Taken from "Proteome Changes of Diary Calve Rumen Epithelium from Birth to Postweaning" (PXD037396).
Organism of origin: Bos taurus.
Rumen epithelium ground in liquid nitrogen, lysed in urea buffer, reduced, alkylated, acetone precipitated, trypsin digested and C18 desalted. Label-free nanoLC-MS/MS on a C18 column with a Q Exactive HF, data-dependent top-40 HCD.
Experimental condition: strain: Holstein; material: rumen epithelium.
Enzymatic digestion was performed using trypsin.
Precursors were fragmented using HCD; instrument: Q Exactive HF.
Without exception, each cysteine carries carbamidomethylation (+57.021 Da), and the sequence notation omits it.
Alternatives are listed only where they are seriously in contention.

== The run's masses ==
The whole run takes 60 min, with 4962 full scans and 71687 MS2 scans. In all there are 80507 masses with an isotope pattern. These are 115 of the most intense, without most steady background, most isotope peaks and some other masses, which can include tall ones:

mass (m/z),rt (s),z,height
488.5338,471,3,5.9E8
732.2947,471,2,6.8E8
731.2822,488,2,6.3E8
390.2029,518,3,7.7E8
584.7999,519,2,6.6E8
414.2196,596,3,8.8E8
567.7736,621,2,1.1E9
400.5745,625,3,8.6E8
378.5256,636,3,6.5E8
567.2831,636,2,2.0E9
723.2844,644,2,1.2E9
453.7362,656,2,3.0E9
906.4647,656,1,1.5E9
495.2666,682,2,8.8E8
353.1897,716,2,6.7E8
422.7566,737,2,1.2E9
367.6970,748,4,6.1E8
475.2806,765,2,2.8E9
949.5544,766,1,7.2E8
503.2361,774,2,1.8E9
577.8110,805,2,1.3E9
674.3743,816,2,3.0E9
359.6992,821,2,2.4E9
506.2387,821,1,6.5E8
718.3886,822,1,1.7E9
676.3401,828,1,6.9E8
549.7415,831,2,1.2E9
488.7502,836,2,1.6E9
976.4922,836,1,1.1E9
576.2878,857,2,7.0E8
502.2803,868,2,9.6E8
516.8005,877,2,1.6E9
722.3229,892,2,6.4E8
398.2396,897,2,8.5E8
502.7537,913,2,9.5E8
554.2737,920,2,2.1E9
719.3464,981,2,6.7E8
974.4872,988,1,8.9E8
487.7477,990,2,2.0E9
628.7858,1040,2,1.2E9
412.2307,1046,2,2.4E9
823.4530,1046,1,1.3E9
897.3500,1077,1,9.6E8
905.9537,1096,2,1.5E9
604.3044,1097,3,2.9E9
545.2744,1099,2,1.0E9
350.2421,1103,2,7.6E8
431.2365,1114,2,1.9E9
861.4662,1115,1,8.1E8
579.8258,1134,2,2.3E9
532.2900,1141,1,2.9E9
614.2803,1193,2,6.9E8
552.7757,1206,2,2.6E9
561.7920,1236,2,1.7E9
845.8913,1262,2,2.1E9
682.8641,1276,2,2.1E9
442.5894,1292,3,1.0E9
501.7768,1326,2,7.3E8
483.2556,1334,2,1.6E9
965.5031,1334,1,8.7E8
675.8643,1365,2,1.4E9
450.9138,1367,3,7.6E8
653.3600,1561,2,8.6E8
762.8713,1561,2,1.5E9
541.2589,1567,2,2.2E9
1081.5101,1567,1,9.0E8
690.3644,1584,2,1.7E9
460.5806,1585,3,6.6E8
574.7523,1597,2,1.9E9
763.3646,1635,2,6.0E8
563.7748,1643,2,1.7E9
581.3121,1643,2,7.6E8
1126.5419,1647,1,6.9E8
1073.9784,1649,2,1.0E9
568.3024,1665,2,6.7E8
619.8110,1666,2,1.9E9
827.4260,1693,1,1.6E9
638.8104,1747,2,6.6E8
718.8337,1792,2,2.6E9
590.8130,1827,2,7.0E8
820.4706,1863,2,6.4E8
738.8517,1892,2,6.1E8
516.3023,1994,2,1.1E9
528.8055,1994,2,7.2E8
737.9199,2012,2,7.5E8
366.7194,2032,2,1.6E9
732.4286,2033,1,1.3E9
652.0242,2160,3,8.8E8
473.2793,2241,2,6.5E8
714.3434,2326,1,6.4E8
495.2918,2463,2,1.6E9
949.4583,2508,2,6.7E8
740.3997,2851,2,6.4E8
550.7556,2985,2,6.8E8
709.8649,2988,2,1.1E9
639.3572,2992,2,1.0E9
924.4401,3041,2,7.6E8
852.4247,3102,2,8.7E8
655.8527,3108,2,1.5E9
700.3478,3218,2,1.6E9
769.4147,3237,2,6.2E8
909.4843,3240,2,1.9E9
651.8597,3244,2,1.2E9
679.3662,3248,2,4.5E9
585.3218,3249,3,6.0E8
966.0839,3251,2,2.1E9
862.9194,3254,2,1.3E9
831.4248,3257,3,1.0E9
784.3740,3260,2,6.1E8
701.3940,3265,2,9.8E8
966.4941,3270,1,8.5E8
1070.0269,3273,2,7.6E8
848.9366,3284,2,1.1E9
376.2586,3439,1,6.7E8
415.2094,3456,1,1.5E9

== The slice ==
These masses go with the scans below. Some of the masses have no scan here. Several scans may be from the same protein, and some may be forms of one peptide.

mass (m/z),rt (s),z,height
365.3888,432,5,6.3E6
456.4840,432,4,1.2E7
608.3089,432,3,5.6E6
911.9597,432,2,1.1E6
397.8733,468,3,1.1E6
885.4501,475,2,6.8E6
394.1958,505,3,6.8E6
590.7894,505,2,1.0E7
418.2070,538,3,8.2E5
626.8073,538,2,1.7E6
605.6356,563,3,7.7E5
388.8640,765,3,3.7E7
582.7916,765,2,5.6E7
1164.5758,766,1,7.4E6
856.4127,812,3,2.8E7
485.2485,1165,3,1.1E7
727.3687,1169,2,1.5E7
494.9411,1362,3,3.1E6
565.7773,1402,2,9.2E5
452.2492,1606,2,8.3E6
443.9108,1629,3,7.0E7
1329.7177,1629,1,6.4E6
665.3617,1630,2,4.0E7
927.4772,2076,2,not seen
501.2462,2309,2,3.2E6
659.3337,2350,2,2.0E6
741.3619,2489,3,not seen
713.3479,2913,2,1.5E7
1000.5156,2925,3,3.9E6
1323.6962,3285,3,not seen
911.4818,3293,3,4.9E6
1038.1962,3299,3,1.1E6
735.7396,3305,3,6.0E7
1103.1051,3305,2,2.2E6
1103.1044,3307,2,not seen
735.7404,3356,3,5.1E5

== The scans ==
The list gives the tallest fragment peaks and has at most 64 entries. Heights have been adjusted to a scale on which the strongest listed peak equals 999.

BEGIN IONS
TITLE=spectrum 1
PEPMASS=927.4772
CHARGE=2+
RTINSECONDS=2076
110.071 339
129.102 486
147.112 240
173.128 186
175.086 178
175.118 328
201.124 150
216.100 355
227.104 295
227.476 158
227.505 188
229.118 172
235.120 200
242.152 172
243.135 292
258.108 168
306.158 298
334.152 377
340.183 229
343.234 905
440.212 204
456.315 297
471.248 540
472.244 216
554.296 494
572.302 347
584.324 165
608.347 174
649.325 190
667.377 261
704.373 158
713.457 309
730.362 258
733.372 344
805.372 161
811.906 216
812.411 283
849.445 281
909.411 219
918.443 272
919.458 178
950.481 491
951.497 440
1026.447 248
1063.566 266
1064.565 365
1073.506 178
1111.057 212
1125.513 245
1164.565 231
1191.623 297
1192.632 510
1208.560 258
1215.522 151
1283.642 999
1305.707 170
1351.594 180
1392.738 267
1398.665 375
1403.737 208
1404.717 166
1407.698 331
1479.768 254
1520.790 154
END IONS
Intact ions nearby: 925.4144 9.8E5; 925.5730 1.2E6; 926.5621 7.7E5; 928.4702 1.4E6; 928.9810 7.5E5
Call: FWLN(+0.98)KDTSKPVQMMK
Reliability: tentative
Could also be: none
Protein: Serpin domain-containing protein (LOC786410, F1MMS7), if the peptide is right
Matched peaks: 147.112: y1; 733.372: y6; 1164.565: y10; 1407.698: y12; 1520.790: y13; 334.152: b2; 805.372: b6; 129.102: y1-18; 306.158: a2

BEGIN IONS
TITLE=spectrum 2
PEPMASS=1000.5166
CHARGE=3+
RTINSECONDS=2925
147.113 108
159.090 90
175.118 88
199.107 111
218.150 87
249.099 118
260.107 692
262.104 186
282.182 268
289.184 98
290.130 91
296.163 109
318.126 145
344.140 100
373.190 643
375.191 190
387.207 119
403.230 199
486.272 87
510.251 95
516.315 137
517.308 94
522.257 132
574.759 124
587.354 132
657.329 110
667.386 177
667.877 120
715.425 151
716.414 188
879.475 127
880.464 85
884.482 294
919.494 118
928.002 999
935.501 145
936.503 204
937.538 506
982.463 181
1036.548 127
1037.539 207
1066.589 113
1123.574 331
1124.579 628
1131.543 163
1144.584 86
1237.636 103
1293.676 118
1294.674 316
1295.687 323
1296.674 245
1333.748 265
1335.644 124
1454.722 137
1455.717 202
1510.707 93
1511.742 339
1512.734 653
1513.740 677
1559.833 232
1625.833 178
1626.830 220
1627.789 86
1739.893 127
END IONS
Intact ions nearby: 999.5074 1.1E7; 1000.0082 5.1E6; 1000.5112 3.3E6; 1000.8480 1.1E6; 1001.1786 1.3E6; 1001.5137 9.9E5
Call: WMLQTLNEEPPTPEPAVEPPRTPELK
Reliability: good
Could also be: none
Protein: Thioredoxin domain-containing protein 5 (TXNDC5, A0A3Q1LUG9)
Matched peaks: 147.113: y1; 937.538: y8; 1066.589: y9; 1333.748: y12; 667.386: y12^2+; 1559.833: y14; 879.475: y16^2+; 928.002: y17^2+; 318.126: b2; 919.494: y17-17^2+; 290.130: a2; 296.163: internal-PPT; 373.190: internal-MLQ; 522.257: internal-PPTPE; 159.090: Imm-W

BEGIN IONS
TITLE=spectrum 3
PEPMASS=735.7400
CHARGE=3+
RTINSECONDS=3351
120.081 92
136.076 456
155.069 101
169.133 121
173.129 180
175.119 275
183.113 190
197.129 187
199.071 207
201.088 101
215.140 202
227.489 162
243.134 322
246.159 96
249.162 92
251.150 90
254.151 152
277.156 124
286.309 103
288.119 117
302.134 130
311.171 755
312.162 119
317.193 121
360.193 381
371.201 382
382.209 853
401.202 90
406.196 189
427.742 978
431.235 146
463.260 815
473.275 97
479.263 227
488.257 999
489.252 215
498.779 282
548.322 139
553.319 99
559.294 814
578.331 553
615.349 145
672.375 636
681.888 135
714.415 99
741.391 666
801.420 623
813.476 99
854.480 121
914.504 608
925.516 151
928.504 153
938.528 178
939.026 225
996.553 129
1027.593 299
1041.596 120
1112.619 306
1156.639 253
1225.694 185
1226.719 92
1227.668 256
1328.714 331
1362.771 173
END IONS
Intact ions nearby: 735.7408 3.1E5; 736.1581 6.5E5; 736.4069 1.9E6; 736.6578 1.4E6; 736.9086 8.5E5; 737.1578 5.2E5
Call: (+42.01)-SSLSEAIIHLAIDLFHQIR
Reliability: good
Could also be: none
Protein: Serpin domain-containing protein (LOC786410, F1MMS7)
Matched peaks: 175.119: y1; 553.319: y4; 813.476: y6; 928.504: y7; 1041.596: y8; 1112.619: y9; 1362.771: y11; 681.888: y11^2+; 938.528: y16^2+; 199.071: b2-18; 120.081: Imm-F; 939.026: y16^2+ isotope

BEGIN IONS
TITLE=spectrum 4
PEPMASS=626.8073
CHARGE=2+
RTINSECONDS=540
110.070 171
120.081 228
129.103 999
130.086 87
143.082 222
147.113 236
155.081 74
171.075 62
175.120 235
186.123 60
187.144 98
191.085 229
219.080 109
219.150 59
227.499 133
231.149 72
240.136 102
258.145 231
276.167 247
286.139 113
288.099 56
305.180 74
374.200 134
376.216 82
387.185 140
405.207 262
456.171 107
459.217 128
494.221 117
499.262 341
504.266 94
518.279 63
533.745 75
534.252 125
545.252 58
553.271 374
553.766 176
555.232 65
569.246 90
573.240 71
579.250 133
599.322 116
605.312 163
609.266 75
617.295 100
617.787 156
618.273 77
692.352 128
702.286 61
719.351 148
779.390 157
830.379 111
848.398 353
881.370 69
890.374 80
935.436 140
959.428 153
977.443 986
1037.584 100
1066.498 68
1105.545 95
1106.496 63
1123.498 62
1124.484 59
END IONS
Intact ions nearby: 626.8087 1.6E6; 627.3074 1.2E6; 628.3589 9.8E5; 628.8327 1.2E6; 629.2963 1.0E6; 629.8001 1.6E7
Call: FKEENTVEEK
Reliability: firm
Could also be: none
Protein: a variant or close relative of Serpin domain-containing protein (LOC786410, F1MMS7)
Matched peaks: 147.113: y1; 504.266: y4; 605.312: y5; 719.351: y6; 848.398: y7; 1105.545: y9; 553.271: y9^2+; 276.167: b2; 405.207: b3; 534.252: b4; 977.443: b8; 1106.496: b9; 129.103: y1-18; 130.086: y1-17; 258.145: y2-18; 387.185: y3-18; 830.379: y7-18; 959.428: b8-18; 120.081: Imm-F

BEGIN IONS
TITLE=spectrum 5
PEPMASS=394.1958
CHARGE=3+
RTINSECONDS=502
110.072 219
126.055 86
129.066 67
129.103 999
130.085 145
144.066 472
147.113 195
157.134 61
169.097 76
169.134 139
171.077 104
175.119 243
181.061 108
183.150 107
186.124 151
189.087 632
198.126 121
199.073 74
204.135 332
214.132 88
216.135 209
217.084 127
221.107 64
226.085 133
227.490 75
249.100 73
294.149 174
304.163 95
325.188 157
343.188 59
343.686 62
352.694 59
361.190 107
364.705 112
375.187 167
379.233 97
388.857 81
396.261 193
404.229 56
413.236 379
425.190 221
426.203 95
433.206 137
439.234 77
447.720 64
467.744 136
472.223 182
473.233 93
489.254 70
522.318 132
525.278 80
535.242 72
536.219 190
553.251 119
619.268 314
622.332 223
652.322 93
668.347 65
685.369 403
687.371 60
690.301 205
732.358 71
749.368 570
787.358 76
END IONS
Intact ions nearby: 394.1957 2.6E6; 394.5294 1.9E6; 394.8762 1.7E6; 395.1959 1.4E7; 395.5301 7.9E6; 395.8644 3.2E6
Call: DTSKPVQMM(+15.99)K
Reliability: good
Could also be: none
Protein: Serpin domain-containing protein (LOC786410, F1MMS7)
Matched peaks: 147.113: y1; 294.149: y2; 425.190: y3; 553.251: y4; 652.322: y5; 749.368: y6; 375.187: y6^2+; 439.234: y7^2+; 217.084: b2; 129.103: y1-18; 130.085: y1-17; 361.190: y3-64; 489.254: y4-64; 535.242: y4-18; 536.219: y4-17; 685.369: y6-64; 343.188: y6-64^2+; 199.073: b2-18; 189.087: a2; 325.188: internal-PVQ

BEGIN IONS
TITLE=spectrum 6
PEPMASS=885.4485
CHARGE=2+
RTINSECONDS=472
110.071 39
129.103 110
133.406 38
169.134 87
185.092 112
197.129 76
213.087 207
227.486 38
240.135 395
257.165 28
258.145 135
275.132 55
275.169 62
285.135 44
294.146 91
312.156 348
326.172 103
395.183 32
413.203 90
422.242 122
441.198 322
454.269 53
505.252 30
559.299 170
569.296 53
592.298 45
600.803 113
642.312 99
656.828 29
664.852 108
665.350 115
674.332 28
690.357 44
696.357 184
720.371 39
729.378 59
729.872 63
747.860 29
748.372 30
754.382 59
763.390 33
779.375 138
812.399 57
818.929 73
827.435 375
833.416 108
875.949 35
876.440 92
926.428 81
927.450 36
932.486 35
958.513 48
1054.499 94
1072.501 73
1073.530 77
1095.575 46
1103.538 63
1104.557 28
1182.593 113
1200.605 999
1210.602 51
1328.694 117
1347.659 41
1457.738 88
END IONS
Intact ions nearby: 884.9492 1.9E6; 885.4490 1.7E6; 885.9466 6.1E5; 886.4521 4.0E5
Call: DPVEKPGNVHHHFQK selected as M+1
Reliability: firm
Could also be: none
Protein: a variant or close relative of Serpin domain-containing protein (LOC786410, F1MMS7)
Matched peaks: 275.169: y2; 422.242: y3; 559.299: y4; 696.357: y5; 833.416: y6; 932.486: y7; 1103.538: y9; 1200.605: y10; 600.803: y10^2+; 1328.694: y11; 664.852: y11^2+; 1457.738: y12; 729.378: y12^2+; 827.435: y14^2+; 213.087: b2; 312.156: b3; 441.198: b4; 569.296: b5; 1073.530: b10; 1210.602: b11; 1347.659: b12; 674.332: b12^2+; 747.860: b13^2+; 129.103: y1-18; 258.145: y2-17; 592.298: y10-17^2+; 720.371: y12-18^2+; 818.929: y14-17^2+; 294.146: b3-18; 185.092: a2; 413.203: a4; 875.949: p-18^2+; 876.440: p-17^2+; 169.134: internal-PV-28; 197.129: internal-PV; 285.135: internal-HF; 326.172: internal-PVE; 454.269: internal-PVEK; 505.252: internal-PGNVH; 642.312: internal-PGNVHH; 110.071: Imm-H; 665.350: y11^2+ isotope

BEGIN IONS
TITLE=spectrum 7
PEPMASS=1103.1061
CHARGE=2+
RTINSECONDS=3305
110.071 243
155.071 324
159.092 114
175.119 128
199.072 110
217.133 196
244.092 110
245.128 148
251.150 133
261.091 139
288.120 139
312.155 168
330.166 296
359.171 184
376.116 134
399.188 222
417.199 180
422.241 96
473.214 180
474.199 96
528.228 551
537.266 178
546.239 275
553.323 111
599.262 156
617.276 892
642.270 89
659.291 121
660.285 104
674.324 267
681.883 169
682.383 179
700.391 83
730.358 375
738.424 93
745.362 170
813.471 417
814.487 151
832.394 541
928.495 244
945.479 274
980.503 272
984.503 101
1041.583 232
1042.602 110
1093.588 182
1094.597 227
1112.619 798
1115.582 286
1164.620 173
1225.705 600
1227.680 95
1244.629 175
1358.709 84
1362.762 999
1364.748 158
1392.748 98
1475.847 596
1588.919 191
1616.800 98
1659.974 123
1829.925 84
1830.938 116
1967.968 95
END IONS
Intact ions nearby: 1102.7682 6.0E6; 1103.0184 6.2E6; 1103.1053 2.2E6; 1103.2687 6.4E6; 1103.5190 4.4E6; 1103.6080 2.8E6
The same neutral mass as scan 3, in a different charge state. Recurring here: that scan's y1, y4, y6, y7, y8, y9, y11 and y11^2+.
Call: (+42.01)-SSLSEAIIHLAIDLFHQIR
Reliability: firm
Could also be: none
Protein: Serpin domain-containing protein (LOC786410, F1MMS7)
Matched peaks: 175.119: y1; 553.323: y4; 700.391: y5; 813.471: y6; 928.495: y7; 1041.583: y8; 1112.619: y9; 1225.705: y10; 1362.762: y11; 681.883: y11^2+; 1475.847: y12; 738.424: y12^2+; 1588.919: y13; 1659.974: y14; 330.166: b3; 417.199: b4; 546.239: b5; 617.276: b6; 730.358: b7; 980.503: b9; 1093.588: b10; 1164.620: b11; 1392.748: b13; 199.072: b2-18; 312.155: b3-18; 399.188: b4-18; 528.228: b5-18; 599.262: b6-18; 1364.748: a13; 1094.597: p-17^2+; 251.150: internal-IH; 288.120: internal-SEA; 110.071: Imm-H; 682.383: y11^2+ isotope
Probably co-isolated: AAPFNNWMESAMEDLQDMFIVHTIEEIEGLISAHDQFK, charge 4, m/z 1102.52; its peaks: 422.241: y3; 537.266: y4; 674.324: y5; 745.362: y6; 832.394: y7; 945.479: y8; 1115.582: y10; 1244.629: y11; 1829.925: y16

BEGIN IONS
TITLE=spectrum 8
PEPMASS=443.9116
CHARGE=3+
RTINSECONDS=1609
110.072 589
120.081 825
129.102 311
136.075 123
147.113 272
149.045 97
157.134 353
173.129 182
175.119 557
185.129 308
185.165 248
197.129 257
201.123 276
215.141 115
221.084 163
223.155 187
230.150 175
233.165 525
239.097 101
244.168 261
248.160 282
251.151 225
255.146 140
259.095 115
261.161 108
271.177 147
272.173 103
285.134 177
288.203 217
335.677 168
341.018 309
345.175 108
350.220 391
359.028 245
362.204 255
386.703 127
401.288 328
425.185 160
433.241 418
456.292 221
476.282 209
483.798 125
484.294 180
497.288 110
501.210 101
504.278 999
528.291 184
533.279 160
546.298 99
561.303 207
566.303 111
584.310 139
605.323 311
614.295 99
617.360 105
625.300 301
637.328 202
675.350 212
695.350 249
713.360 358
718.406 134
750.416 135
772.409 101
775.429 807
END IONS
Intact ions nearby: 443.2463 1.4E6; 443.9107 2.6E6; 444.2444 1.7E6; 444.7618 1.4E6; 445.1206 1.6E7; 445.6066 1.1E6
Call: VLHFSEIAANTK
Reliability: firm
Could also be: none
Protein: a variant or close relative of Serpin domain-containing protein (LOC786410, F1MMS7)
Matched peaks: 147.113: y1; 248.160: y2; 362.204: y3; 433.241: y4; 504.278: y5; 617.360: y6; 350.220: b3; 497.288: b4; 713.360: b6; 129.102: y1-18; 230.150: y2-18; 345.175: y3-17; 566.303: b5-18; 695.350: b6-18; 185.165: a2; 501.210: internal-HFSE; 110.072: Imm-H; 120.081: Imm-F

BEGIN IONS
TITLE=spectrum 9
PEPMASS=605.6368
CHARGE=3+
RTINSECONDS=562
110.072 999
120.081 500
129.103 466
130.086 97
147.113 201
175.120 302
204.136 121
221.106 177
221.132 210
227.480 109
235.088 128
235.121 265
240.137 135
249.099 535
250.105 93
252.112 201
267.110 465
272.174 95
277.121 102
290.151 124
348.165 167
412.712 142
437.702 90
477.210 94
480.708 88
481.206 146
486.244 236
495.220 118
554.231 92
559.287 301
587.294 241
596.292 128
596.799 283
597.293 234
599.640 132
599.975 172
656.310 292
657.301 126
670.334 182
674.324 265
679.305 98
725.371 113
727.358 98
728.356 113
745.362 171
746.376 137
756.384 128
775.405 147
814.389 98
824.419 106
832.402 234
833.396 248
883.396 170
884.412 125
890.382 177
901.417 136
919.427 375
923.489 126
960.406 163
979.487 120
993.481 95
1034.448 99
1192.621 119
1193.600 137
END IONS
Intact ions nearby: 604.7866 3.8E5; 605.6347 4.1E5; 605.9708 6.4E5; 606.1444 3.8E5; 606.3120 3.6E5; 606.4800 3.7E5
Call: EHVEKPGN(+0.98)VHQHFQK
Reliability: good
Could also be: none
Protein: Serpin domain-containing protein (LOC786410, F1MMS7)
Matched peaks: 147.113: y1; 824.419: y6; 412.712: y6^2+; 923.489: y7; 596.799: y10^2+; 725.371: y12^2+; 267.110: b2; 495.220: b4; 129.103: y1-18; 130.086: y1-17; 670.334: y5-17; 249.099: b2-18; 348.165: b3-18; 477.210: b4-18; 599.640: p-18^3+; 110.072: Imm-H; 120.081: Imm-F; 599.975: p-18^3+ isotope

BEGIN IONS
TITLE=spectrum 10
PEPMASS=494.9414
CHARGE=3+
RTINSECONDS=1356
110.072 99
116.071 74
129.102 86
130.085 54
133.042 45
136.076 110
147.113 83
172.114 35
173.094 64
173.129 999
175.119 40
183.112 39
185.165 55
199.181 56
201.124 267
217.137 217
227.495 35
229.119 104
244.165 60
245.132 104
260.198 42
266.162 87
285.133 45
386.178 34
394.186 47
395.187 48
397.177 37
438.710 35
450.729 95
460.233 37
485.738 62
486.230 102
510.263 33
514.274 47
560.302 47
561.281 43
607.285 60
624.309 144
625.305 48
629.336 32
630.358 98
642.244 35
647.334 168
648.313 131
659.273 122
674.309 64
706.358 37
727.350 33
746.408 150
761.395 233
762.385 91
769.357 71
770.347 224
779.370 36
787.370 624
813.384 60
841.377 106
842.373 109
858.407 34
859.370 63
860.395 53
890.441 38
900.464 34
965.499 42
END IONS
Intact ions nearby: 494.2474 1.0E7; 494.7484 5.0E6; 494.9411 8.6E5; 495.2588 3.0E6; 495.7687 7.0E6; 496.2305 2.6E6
Call: VLHFNEITEKPR
Reliability: tentative
Could also be: none
Protein: a variant or close relative of Serpin domain-containing protein (LOC786410, F1MMS7), if the peptide is right
Matched peaks: 175.119: y1; 630.358: y5; 185.165: a2; 110.072: Imm-H

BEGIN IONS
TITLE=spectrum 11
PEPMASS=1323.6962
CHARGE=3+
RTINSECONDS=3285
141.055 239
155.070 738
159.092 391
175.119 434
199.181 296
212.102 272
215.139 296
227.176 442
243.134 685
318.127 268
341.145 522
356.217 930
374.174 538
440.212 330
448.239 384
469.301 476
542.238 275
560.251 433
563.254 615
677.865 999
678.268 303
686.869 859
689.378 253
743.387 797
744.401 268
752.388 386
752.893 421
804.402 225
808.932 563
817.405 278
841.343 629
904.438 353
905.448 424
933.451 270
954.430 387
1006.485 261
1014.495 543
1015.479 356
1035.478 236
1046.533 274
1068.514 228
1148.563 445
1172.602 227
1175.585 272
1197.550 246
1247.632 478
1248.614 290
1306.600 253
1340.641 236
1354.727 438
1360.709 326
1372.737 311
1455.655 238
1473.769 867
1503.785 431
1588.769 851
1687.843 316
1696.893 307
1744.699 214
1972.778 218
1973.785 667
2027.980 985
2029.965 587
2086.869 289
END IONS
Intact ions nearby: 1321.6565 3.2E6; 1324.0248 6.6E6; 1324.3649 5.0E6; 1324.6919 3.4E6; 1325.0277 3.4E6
Call: ILEIPYKGEELSMLVLLPNEVDGLQELEDQLTAEK
Reliability: firm
Could also be: none
Protein: Serpin domain-containing protein (LOC786410, F1MMS7)
Matched peaks: 448.239: y4; 689.378: y6; 804.402: y7; 933.451: y8; 1046.533: y9; 1175.585: y10; 1473.769: y13; 1588.769: y14; 1687.843: y15; 2027.980: y18; 1014.495: y18^2+; 227.176: b2; 356.217: b3; 469.301: b4; 1172.602: b10; 1372.737: b12; 686.869: b12^2+; 1503.785: b13; 752.388: b13^2+; 808.932: b14^2+; 1354.727: b12-18; 677.865: b12-18^2+; 743.387: b13-18^2+; 199.181: a2; 212.102: internal-PN; 215.139: internal-LT; 341.145: internal-PNE; 440.212: internal-PNEV; 752.893: b13^2+ isotope
Probably co-isolated: EIMWINDCEEEELLYDWSDR, charge 2, m/z 1323.06; its peaks: 175.119: y1; 243.134: b2; 374.174: b3; 560.251: b4; 563.254: y4; 841.343: y6; 954.430: y7; 1972.778: y15

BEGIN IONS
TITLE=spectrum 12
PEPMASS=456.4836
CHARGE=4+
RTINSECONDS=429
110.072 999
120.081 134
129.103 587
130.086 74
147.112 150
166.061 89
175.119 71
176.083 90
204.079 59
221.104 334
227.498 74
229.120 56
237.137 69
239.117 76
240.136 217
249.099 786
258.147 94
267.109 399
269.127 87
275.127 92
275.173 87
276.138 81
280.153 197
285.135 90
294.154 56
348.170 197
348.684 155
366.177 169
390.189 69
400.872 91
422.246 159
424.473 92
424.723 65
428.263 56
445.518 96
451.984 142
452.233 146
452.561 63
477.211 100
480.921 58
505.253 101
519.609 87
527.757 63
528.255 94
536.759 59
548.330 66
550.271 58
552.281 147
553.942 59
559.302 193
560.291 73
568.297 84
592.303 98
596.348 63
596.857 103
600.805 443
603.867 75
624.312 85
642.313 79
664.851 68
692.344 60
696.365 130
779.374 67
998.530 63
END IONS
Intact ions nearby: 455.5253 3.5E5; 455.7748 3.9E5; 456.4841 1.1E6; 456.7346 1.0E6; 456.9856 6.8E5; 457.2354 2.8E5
Call: EHVEKPGNVHHHFQK
Reliability: firm
Could also be: none
Protein: a variant or close relative of Serpin domain-containing protein (LOC786410, F1MMS7)
Matched peaks: 147.112: y1; 275.173: y2; 422.246: y3; 559.302: y4; 280.153: y4^2+; 696.365: y5; 348.684: y5^2+; 552.281: y9^2+; 600.805: y10^2+; 400.872: y10^3+; 664.851: y11^2+; 519.609: y13^3+; 267.109: b2; 366.177: b3; 129.103: y1-18; 130.086: y1-17; 258.147: y2-17; 592.303: y10-17^2+; 249.099: b2-18; 348.170: b3-18; 477.211: b4-18; 624.312: b11-17^2+; 692.344: b12-18^2+; 239.117: a2; 451.984: p-18^4+; 452.233: p-17^4+; 229.120: internal-VE; 237.137: internal-HV; 269.127: internal-PGN; 275.127: internal-HH; 285.135: internal-HF; 505.253: internal-PGNVH; 642.313: internal-PGNVHH; 110.072: Imm-H; 120.081: Imm-F

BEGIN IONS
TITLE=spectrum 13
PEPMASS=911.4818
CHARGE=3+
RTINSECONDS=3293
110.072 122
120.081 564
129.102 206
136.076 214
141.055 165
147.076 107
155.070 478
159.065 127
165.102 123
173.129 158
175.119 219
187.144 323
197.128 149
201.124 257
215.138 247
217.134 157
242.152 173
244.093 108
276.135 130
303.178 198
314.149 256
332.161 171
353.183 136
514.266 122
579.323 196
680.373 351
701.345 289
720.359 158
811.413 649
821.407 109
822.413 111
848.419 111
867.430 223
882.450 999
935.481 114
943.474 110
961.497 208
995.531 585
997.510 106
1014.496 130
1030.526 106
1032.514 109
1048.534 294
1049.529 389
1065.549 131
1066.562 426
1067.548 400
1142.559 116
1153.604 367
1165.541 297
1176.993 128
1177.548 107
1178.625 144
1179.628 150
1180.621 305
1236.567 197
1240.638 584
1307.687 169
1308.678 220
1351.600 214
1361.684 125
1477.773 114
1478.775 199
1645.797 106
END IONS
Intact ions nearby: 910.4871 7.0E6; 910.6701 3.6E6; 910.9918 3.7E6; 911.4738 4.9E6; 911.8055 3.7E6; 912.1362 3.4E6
Call: SEKENIFLSPFSISSALAMTYLGAR
Reliability: good
Could also be: none
Protein: Serpin domain-containing protein (LOC786410, F1MMS7)
Matched peaks: 175.119: y1; 303.178: y3; 579.323: y5; 680.373: y6; 811.413: y7; 882.450: y8; 995.531: y9; 1066.562: y10; 1153.604: y11; 1240.638: y12; 701.345: b6; 848.419: b7; 961.497: b8; 1048.534: b9; 1030.526: b9-18; 1361.684: b12-18; 173.129: internal-LS-28; 201.124: internal-LS; 242.152: internal-LGA; 244.093: internal-EN; 314.149: internal-SPF-18; 332.161: internal-SPF; 120.081: Imm-F; 136.076: Imm-Y

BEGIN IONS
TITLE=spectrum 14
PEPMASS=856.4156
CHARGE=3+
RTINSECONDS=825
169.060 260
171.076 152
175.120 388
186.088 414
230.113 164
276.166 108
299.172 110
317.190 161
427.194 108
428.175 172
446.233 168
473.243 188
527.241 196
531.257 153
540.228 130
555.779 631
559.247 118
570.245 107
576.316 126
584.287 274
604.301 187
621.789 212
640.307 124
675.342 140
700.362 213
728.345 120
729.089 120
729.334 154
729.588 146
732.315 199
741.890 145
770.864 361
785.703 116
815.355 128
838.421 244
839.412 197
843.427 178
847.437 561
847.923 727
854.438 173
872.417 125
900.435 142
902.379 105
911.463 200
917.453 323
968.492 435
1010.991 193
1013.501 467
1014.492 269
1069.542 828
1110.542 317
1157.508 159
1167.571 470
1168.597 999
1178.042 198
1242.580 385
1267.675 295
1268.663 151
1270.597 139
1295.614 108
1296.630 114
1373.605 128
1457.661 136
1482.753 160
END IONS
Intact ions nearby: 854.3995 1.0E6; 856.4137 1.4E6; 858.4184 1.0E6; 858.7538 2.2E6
Call: no peptide assigned

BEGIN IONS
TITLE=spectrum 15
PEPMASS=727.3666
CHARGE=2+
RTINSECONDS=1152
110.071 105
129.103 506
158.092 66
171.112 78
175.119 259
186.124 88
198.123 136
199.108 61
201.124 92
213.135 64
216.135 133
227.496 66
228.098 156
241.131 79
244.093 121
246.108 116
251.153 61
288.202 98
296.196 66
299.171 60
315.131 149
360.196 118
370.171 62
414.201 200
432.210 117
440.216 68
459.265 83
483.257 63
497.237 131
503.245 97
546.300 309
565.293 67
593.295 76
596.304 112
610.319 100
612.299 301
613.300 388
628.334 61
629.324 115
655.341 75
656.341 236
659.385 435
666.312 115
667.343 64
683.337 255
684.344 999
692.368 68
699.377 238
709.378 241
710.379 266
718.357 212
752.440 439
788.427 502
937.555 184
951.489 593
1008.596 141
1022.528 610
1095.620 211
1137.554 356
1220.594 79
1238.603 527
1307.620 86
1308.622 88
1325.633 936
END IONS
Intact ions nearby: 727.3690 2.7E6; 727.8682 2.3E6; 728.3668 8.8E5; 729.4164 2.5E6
Call: KSTDAYELSVANR
Reliability: firm
Could also be: none
Protein: Serpin domain-containing protein (LOC786410, F1MMS7)
Matched peaks: 175.119: y1; 360.196: y3; 459.265: y4; 546.300: y5; 659.385: y6; 788.427: y7; 951.489: y8; 1022.528: y9; 1137.554: y10; 1238.603: y11; 1325.633: y12; 216.135: b2; 432.210: b4; 503.245: b5; 666.312: b6; 158.092: y1-17; 1220.594: y11-18; 1307.620: y12-18; 198.123: b2-18; 199.108: b2-17; 299.171: b3-18; 414.201: b4-18; 718.357: p-18^2+; 171.112: internal-VA; 201.124: internal-LS; 1308.622: y12-18 isotope

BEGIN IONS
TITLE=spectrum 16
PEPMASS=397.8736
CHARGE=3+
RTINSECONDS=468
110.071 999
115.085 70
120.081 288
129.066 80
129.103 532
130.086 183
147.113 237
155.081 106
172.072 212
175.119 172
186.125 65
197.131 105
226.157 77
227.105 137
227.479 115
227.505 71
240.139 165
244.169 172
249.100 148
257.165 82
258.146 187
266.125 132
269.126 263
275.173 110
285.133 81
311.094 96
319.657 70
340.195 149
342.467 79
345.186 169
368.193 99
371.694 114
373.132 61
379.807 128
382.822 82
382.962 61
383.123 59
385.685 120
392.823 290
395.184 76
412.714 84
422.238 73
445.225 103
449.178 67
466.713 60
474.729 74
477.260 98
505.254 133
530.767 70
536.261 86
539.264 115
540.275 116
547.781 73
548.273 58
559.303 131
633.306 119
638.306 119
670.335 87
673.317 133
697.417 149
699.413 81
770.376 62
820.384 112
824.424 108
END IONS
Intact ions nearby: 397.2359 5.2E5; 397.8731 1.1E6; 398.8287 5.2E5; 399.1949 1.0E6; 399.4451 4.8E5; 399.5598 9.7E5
Relative to scan 9, the neutral mass is about 623.29 Da lighter. Recurring here: scan 9's y1, y6 and y6^2+.
Call: PGNVHQHFQK
Reliability: firm
Could also be: none
Protein: Serpin domain-containing protein (LOC786410, F1MMS7)
Matched peaks: 147.113: y1; 275.173: y2; 422.238: y3; 559.303: y4; 824.424: y6; 412.714: y6^2+; 547.781: y9^2+; 155.081: b2; 269.126: b3; 368.193: b4; 505.254: b5; 633.306: b6; 770.376: b7; 385.685: b7^2+; 129.103: y1-18; 130.086: y1-17; 258.146: y2-17; 670.335: y5-17; 539.264: y9-17^2+; 477.260: a5; 172.072: internal-GN; 266.125: internal-HQ; 110.071: Imm-H; 120.081: Imm-F

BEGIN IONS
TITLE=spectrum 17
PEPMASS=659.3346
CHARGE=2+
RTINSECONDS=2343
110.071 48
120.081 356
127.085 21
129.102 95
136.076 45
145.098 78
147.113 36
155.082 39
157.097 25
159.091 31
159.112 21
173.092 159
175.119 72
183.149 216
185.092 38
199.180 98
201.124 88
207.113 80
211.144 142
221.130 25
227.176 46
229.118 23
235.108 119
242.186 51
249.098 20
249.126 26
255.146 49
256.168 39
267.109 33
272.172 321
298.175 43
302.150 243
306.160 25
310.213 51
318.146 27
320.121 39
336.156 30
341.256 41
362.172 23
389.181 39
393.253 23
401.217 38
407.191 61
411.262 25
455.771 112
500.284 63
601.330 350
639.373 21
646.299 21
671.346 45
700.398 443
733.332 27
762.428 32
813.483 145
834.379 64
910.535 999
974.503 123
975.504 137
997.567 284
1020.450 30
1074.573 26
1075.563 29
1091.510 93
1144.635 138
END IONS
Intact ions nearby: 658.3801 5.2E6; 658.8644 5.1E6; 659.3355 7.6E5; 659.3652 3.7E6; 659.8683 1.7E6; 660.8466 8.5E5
Call: LIAWTSPQN(+0.98)MR
Reliability: tentative
Could also be: LIAWTSPQ(+0.98)NMR, speculative
Protein: a variant or close relative of Serpin domain-containing protein (LOC786410, F1MMS7)
Matched peaks, taking the likeliest candidate: 175.119: y1; 306.160: y2; 646.299: y5; 733.332: y6; 834.379: y7; 1020.450: y8; 227.176: b2; 199.180: a2; 159.091: Imm-W

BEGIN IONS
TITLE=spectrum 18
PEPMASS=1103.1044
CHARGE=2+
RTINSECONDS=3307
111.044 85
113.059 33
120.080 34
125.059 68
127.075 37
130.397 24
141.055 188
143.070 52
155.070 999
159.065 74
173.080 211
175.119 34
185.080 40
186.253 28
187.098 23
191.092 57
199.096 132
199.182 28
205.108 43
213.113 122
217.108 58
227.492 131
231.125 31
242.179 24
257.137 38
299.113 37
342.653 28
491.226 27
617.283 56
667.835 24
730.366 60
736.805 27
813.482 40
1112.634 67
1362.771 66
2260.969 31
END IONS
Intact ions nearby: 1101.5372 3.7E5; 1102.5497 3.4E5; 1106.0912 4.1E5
Same precursor as scan 7 and at about the same time. The peaks in common include that scan's b6, b7, y1, y6, y9 and y11.
Call: (+42.01)-SSLSEAIIHLAIDLFHQIR
Reliability: good
Could also be: none
Protein: Serpin domain-containing protein (LOC786410, F1MMS7)
Matched peaks: 175.119: y1; 813.482: y6; 1112.634: y9; 1362.771: y11; 617.283: b6; 730.366: b7; 120.080: Imm-F

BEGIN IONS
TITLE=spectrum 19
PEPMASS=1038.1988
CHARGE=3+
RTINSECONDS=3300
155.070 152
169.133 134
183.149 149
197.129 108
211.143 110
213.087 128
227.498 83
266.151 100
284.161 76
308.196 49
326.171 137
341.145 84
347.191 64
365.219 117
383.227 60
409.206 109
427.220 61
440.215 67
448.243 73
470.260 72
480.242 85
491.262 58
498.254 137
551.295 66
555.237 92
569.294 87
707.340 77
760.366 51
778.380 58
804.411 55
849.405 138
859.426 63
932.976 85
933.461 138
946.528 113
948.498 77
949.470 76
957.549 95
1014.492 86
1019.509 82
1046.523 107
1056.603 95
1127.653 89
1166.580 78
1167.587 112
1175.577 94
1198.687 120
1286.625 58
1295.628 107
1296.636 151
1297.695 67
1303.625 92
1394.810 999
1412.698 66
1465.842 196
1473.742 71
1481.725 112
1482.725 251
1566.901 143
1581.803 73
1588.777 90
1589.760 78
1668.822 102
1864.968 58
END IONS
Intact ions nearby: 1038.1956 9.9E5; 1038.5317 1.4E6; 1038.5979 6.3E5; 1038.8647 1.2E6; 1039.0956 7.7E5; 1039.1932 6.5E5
Against scan 11, the neutral mass is about 856.49 Da lighter. The peaks in common include that scan's y4, y7, y8, y9, y10, y13, y14 and y18^2+.
Call: GEELSMLVLLPNEVDGLQELEDQLTAEK
Reliability: good
Could also be: none
Protein: Serpin domain-containing protein (LOC786410, F1MMS7)
Matched peaks: 347.191: y3; 448.243: y4; 804.411: y7; 933.461: y8; 1046.523: y9; 1175.577: y10; 1303.625: y11; 1473.742: y13; 1588.777: y14; 1014.492: y18^2+; 760.366: b7; 859.426: b8; 1286.625: y11-17

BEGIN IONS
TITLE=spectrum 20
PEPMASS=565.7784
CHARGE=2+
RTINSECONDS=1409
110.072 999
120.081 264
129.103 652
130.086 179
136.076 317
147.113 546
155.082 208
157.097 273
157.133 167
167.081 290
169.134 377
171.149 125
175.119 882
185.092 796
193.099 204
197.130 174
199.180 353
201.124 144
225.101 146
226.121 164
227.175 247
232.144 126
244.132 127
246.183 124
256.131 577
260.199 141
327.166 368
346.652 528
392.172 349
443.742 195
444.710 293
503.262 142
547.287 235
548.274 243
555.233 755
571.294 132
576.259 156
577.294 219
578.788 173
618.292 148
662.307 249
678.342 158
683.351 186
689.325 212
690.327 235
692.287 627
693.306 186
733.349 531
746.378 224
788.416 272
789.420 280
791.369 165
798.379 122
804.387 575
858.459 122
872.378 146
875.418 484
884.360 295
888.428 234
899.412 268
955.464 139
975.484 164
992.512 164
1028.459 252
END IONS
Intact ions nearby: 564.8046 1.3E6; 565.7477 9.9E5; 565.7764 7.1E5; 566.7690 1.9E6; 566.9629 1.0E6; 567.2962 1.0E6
Call: (+42.01)-AAAAAADEAATR
Reliability: firm
Could also be: none
Protein: Notchless protein homolog 1 (NLE1, Q58D20)
Matched peaks: 175.119: y1; 547.287: y5; 662.307: y6; 733.349: y7; 804.387: y8; 875.418: y9; 185.092: b2; 256.131: b3; 327.166: b4; 167.081: b2-18; 157.097: a2; 226.121: internal-AAT-18; 244.132: internal-AAT

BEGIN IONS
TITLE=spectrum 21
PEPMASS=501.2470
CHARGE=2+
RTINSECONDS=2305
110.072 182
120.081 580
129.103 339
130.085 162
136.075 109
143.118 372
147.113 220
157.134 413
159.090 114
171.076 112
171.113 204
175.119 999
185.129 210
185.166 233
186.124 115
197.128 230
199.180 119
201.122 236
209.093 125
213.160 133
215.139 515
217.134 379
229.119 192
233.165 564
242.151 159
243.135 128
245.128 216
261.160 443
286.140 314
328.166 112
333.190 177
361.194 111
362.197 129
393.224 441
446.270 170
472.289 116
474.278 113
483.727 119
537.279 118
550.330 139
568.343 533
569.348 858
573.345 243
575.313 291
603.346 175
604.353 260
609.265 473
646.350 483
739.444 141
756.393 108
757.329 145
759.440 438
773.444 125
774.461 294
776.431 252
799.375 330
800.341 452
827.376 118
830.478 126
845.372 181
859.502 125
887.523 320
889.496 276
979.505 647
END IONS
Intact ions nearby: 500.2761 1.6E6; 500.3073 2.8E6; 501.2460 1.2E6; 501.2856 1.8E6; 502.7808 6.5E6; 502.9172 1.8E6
Call: ALGMVDAFR plus a sodium ion in place of a proton (+21.982 Da), site not determined
Reliability: good
Could also be: none
Protein: Serpin domain-containing protein (LOC786410, F1MMS7)
Matched peaks: 175.119: y1; 393.224: y3; 185.129: b2; 242.151: b3; 609.265: b6; 827.376: b8; 800.341: y7-17; 157.134: a2; 799.375: a8; 120.081: Imm-F

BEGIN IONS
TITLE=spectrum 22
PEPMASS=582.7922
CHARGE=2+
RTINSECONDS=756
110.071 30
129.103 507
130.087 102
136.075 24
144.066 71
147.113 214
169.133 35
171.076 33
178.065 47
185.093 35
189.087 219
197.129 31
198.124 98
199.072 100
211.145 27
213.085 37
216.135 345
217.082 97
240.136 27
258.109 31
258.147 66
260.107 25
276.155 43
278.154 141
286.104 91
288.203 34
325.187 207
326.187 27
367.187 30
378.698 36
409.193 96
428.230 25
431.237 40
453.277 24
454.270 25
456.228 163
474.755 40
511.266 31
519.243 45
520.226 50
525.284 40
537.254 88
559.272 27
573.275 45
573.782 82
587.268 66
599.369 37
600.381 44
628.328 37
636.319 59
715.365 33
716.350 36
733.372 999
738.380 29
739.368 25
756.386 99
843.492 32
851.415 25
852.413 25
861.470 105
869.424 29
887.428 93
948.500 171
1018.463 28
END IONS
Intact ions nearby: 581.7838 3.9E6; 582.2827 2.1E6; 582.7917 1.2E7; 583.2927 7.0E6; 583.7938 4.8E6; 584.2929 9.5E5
Against scan 5, the neutral mass is about 16.00 Da lighter. Recurring here: scan 5's b2 and y1. Moved by the same mass: that scan's y2 to 278.154, y3 to 409.193, y4 to 537.254, y5 to 636.319, y6 to 733.372.
Call: DTSKPVQMMK
Reliability: firm
Could also be: none
Protein: Serpin domain-containing protein (LOC786410, F1MMS7)
Matched peaks: 147.113: y1; 278.154: y2; 409.193: y3; 537.254: y4; 636.319: y5; 733.372: y6; 367.187: y6^2+; 861.470: y7; 431.237: y7^2+; 948.500: y8; 474.755: y8^2+; 525.284: y9^2+; 217.082: b2; 628.328: b6; 756.386: b7; 378.698: b7^2+; 887.428: b8; 1018.463: b9; 129.103: y1-18; 130.087: y1-17; 519.243: y4-18; 520.226: y4-17; 716.350: y6-17; 199.072: b2-18; 286.104: b3-18; 738.380: b7-18; 739.368: b7-17; 869.424: b8-18; 189.087: a2; 573.782: p-18^2+; 169.133: internal-PV-28; 197.129: internal-PV; 198.124: internal-SK-18; 216.135: internal-SK; 260.107: internal-QM; 325.187: internal-PVQ; 456.228: internal-PVQM; 587.268: internal-PVQMM

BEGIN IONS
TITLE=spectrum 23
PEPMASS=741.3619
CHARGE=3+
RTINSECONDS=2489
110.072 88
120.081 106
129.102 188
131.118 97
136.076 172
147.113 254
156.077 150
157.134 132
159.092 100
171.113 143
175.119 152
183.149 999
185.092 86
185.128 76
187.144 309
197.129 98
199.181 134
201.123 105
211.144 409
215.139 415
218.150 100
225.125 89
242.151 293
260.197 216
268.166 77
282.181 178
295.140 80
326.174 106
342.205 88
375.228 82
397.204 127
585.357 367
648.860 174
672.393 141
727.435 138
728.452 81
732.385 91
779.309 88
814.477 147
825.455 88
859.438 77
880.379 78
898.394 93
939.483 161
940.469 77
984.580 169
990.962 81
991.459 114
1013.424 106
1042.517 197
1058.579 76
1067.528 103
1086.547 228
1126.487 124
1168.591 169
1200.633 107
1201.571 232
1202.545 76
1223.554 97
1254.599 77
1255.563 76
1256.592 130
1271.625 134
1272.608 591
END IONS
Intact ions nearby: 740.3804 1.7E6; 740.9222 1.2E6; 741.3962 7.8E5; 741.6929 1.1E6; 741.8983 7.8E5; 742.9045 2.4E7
Call: LQPTWN(+0.98)DLADKYNSLEDAK
Reliability: speculative
Could also be: LQPTWNDLADKYN(+0.98)SLEDAK, speculative
Protein: Thioredoxin domain-containing protein 5 (TXNDC5, A0A3Q1LUG9), if the peptide is right
Matched peaks, taking the likeliest candidate: 147.113: y1; 218.150: y2; 990.962: y17^2+; 242.151: b2; 129.102: y1-18; 201.123: y2-17; 225.125: b2-17; 136.076: Imm-Y; 159.092: Imm-W; 991.459: y17^2+ isotope

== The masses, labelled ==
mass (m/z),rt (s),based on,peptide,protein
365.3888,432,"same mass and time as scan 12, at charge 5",EHVEKPGNVHHHFQK,a variant or close relative of Serpin domain-containing protein (F1MMS7)
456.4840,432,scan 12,EHVEKPGNVHHHFQK,a variant or close relative of Serpin domain-containing protein (F1MMS7)
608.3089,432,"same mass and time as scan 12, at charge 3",EHVEKPGNVHHHFQK,a variant or close relative of Serpin domain-containing protein (F1MMS7)
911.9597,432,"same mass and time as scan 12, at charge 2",EHVEKPGNVHHHFQK,a variant or close relative of Serpin domain-containing protein (F1MMS7)
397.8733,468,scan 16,PGNVHQHFQK,Serpin domain-containing protein (F1MMS7)
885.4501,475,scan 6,DPVEKPGNVHHHFQK selected as M+1,a variant or close relative of Serpin domain-containing protein (F1MMS7)
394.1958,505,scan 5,DTSKPVQMM(+15.99)K,Serpin domain-containing protein (F1MMS7)
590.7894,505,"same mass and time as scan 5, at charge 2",DTSKPVQMM(+15.99)K,Serpin domain-containing protein (F1MMS7)
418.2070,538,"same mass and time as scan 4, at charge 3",FKEENTVEEK,a variant or close relative of Serpin domain-containing protein (F1MMS7)
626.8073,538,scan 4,FKEENTVEEK,a variant or close relative of Serpin domain-containing protein (F1MMS7)
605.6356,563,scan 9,EHVEKPGN(+0.98)VHQHFQK,Serpin domain-containing protein (F1MMS7)
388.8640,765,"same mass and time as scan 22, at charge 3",DTSKPVQMMK,Serpin domain-containing protein (F1MMS7)
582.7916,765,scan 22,DTSKPVQMMK,Serpin domain-containing protein (F1MMS7)
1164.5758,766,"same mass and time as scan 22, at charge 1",DTSKPVQMMK,Serpin domain-containing protein (F1MMS7)
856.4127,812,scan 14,unknown,-
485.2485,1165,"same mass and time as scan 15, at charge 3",KSTDAYELSVANR,Serpin domain-containing protein (F1MMS7)
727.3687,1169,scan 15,KSTDAYELSVANR,Serpin domain-containing protein (F1MMS7)
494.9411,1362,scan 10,VLHFNEITEKPR (uncertain),"a variant or close relative of Serpin domain-containing protein (F1MMS7), if the peptide is right"
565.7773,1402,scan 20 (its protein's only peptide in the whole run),(+42.01)-AAAAAADEAATR,NLE1 (rests on one peptide)
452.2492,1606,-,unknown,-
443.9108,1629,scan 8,VLHFSEIAANTK,a variant or close relative of Serpin domain-containing protein (F1MMS7)
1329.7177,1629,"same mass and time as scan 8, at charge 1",VLHFSEIAANTK,a variant or close relative of Serpin domain-containing protein (F1MMS7)
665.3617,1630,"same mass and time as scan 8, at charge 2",VLHFSEIAANTK,a variant or close relative of Serpin domain-containing protein (F1MMS7)
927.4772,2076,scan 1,FWLN(+0.98)KDTSKPVQMMK (uncertain),"Serpin domain-containing protein (F1MMS7), if the peptide is right"
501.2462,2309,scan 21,"ALGMVDAFR and a sodium ion in place of a proton (+21.982 Da), position not fixed by the fragments",Serpin domain-containing protein (F1MMS7)
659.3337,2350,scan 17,LIAWTSPQN(+0.98)MR (site uncertain),a variant or close relative of Serpin domain-containing protein (F1MMS7)
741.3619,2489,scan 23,LQPTWN(+0.98)DLADKYNSLEDAK (only a guess),"TXNDC5, if the peptide is right"
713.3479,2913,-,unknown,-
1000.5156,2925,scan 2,WMLQTLNEEPPTPEPAVEPPRTPELK,TXNDC5
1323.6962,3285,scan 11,ILEIPYKGEELSMLVLLPNEVDGLQELEDQLTAEK,Serpin domain-containing protein (F1MMS7)
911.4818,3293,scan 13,SEKENIFLSPFSISSALAMTYLGAR,Serpin domain-containing protein (F1MMS7)
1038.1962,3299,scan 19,GEELSMLVLLPNEVDGLQELEDQLTAEK,Serpin domain-containing protein (F1MMS7)
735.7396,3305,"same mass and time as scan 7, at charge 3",(+42.01)-SSLSEAIIHLAIDLFHQIR,Serpin domain-containing protein (F1MMS7)
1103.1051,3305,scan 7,(+42.01)-SSLSEAIIHLAIDLFHQIR,Serpin domain-containing protein (F1MMS7)
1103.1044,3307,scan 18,(+42.01)-SSLSEAIIHLAIDLFHQIR,Serpin domain-containing protein (F1MMS7)
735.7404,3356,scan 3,(+42.01)-SSLSEAIIHLAIDLFHQIR,Serpin domain-containing protein (F1MMS7)

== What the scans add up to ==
- Scans 3, 4, 5, 6, 7, 8, 9, 11, 12, 13, 15, 16, 17, 18, 19, 21 and 22: 14 peptides of Serpin domain-containing protein (LOC786410, F1MMS7) or of its close relatives. Scans 1 and 10 may belong here too.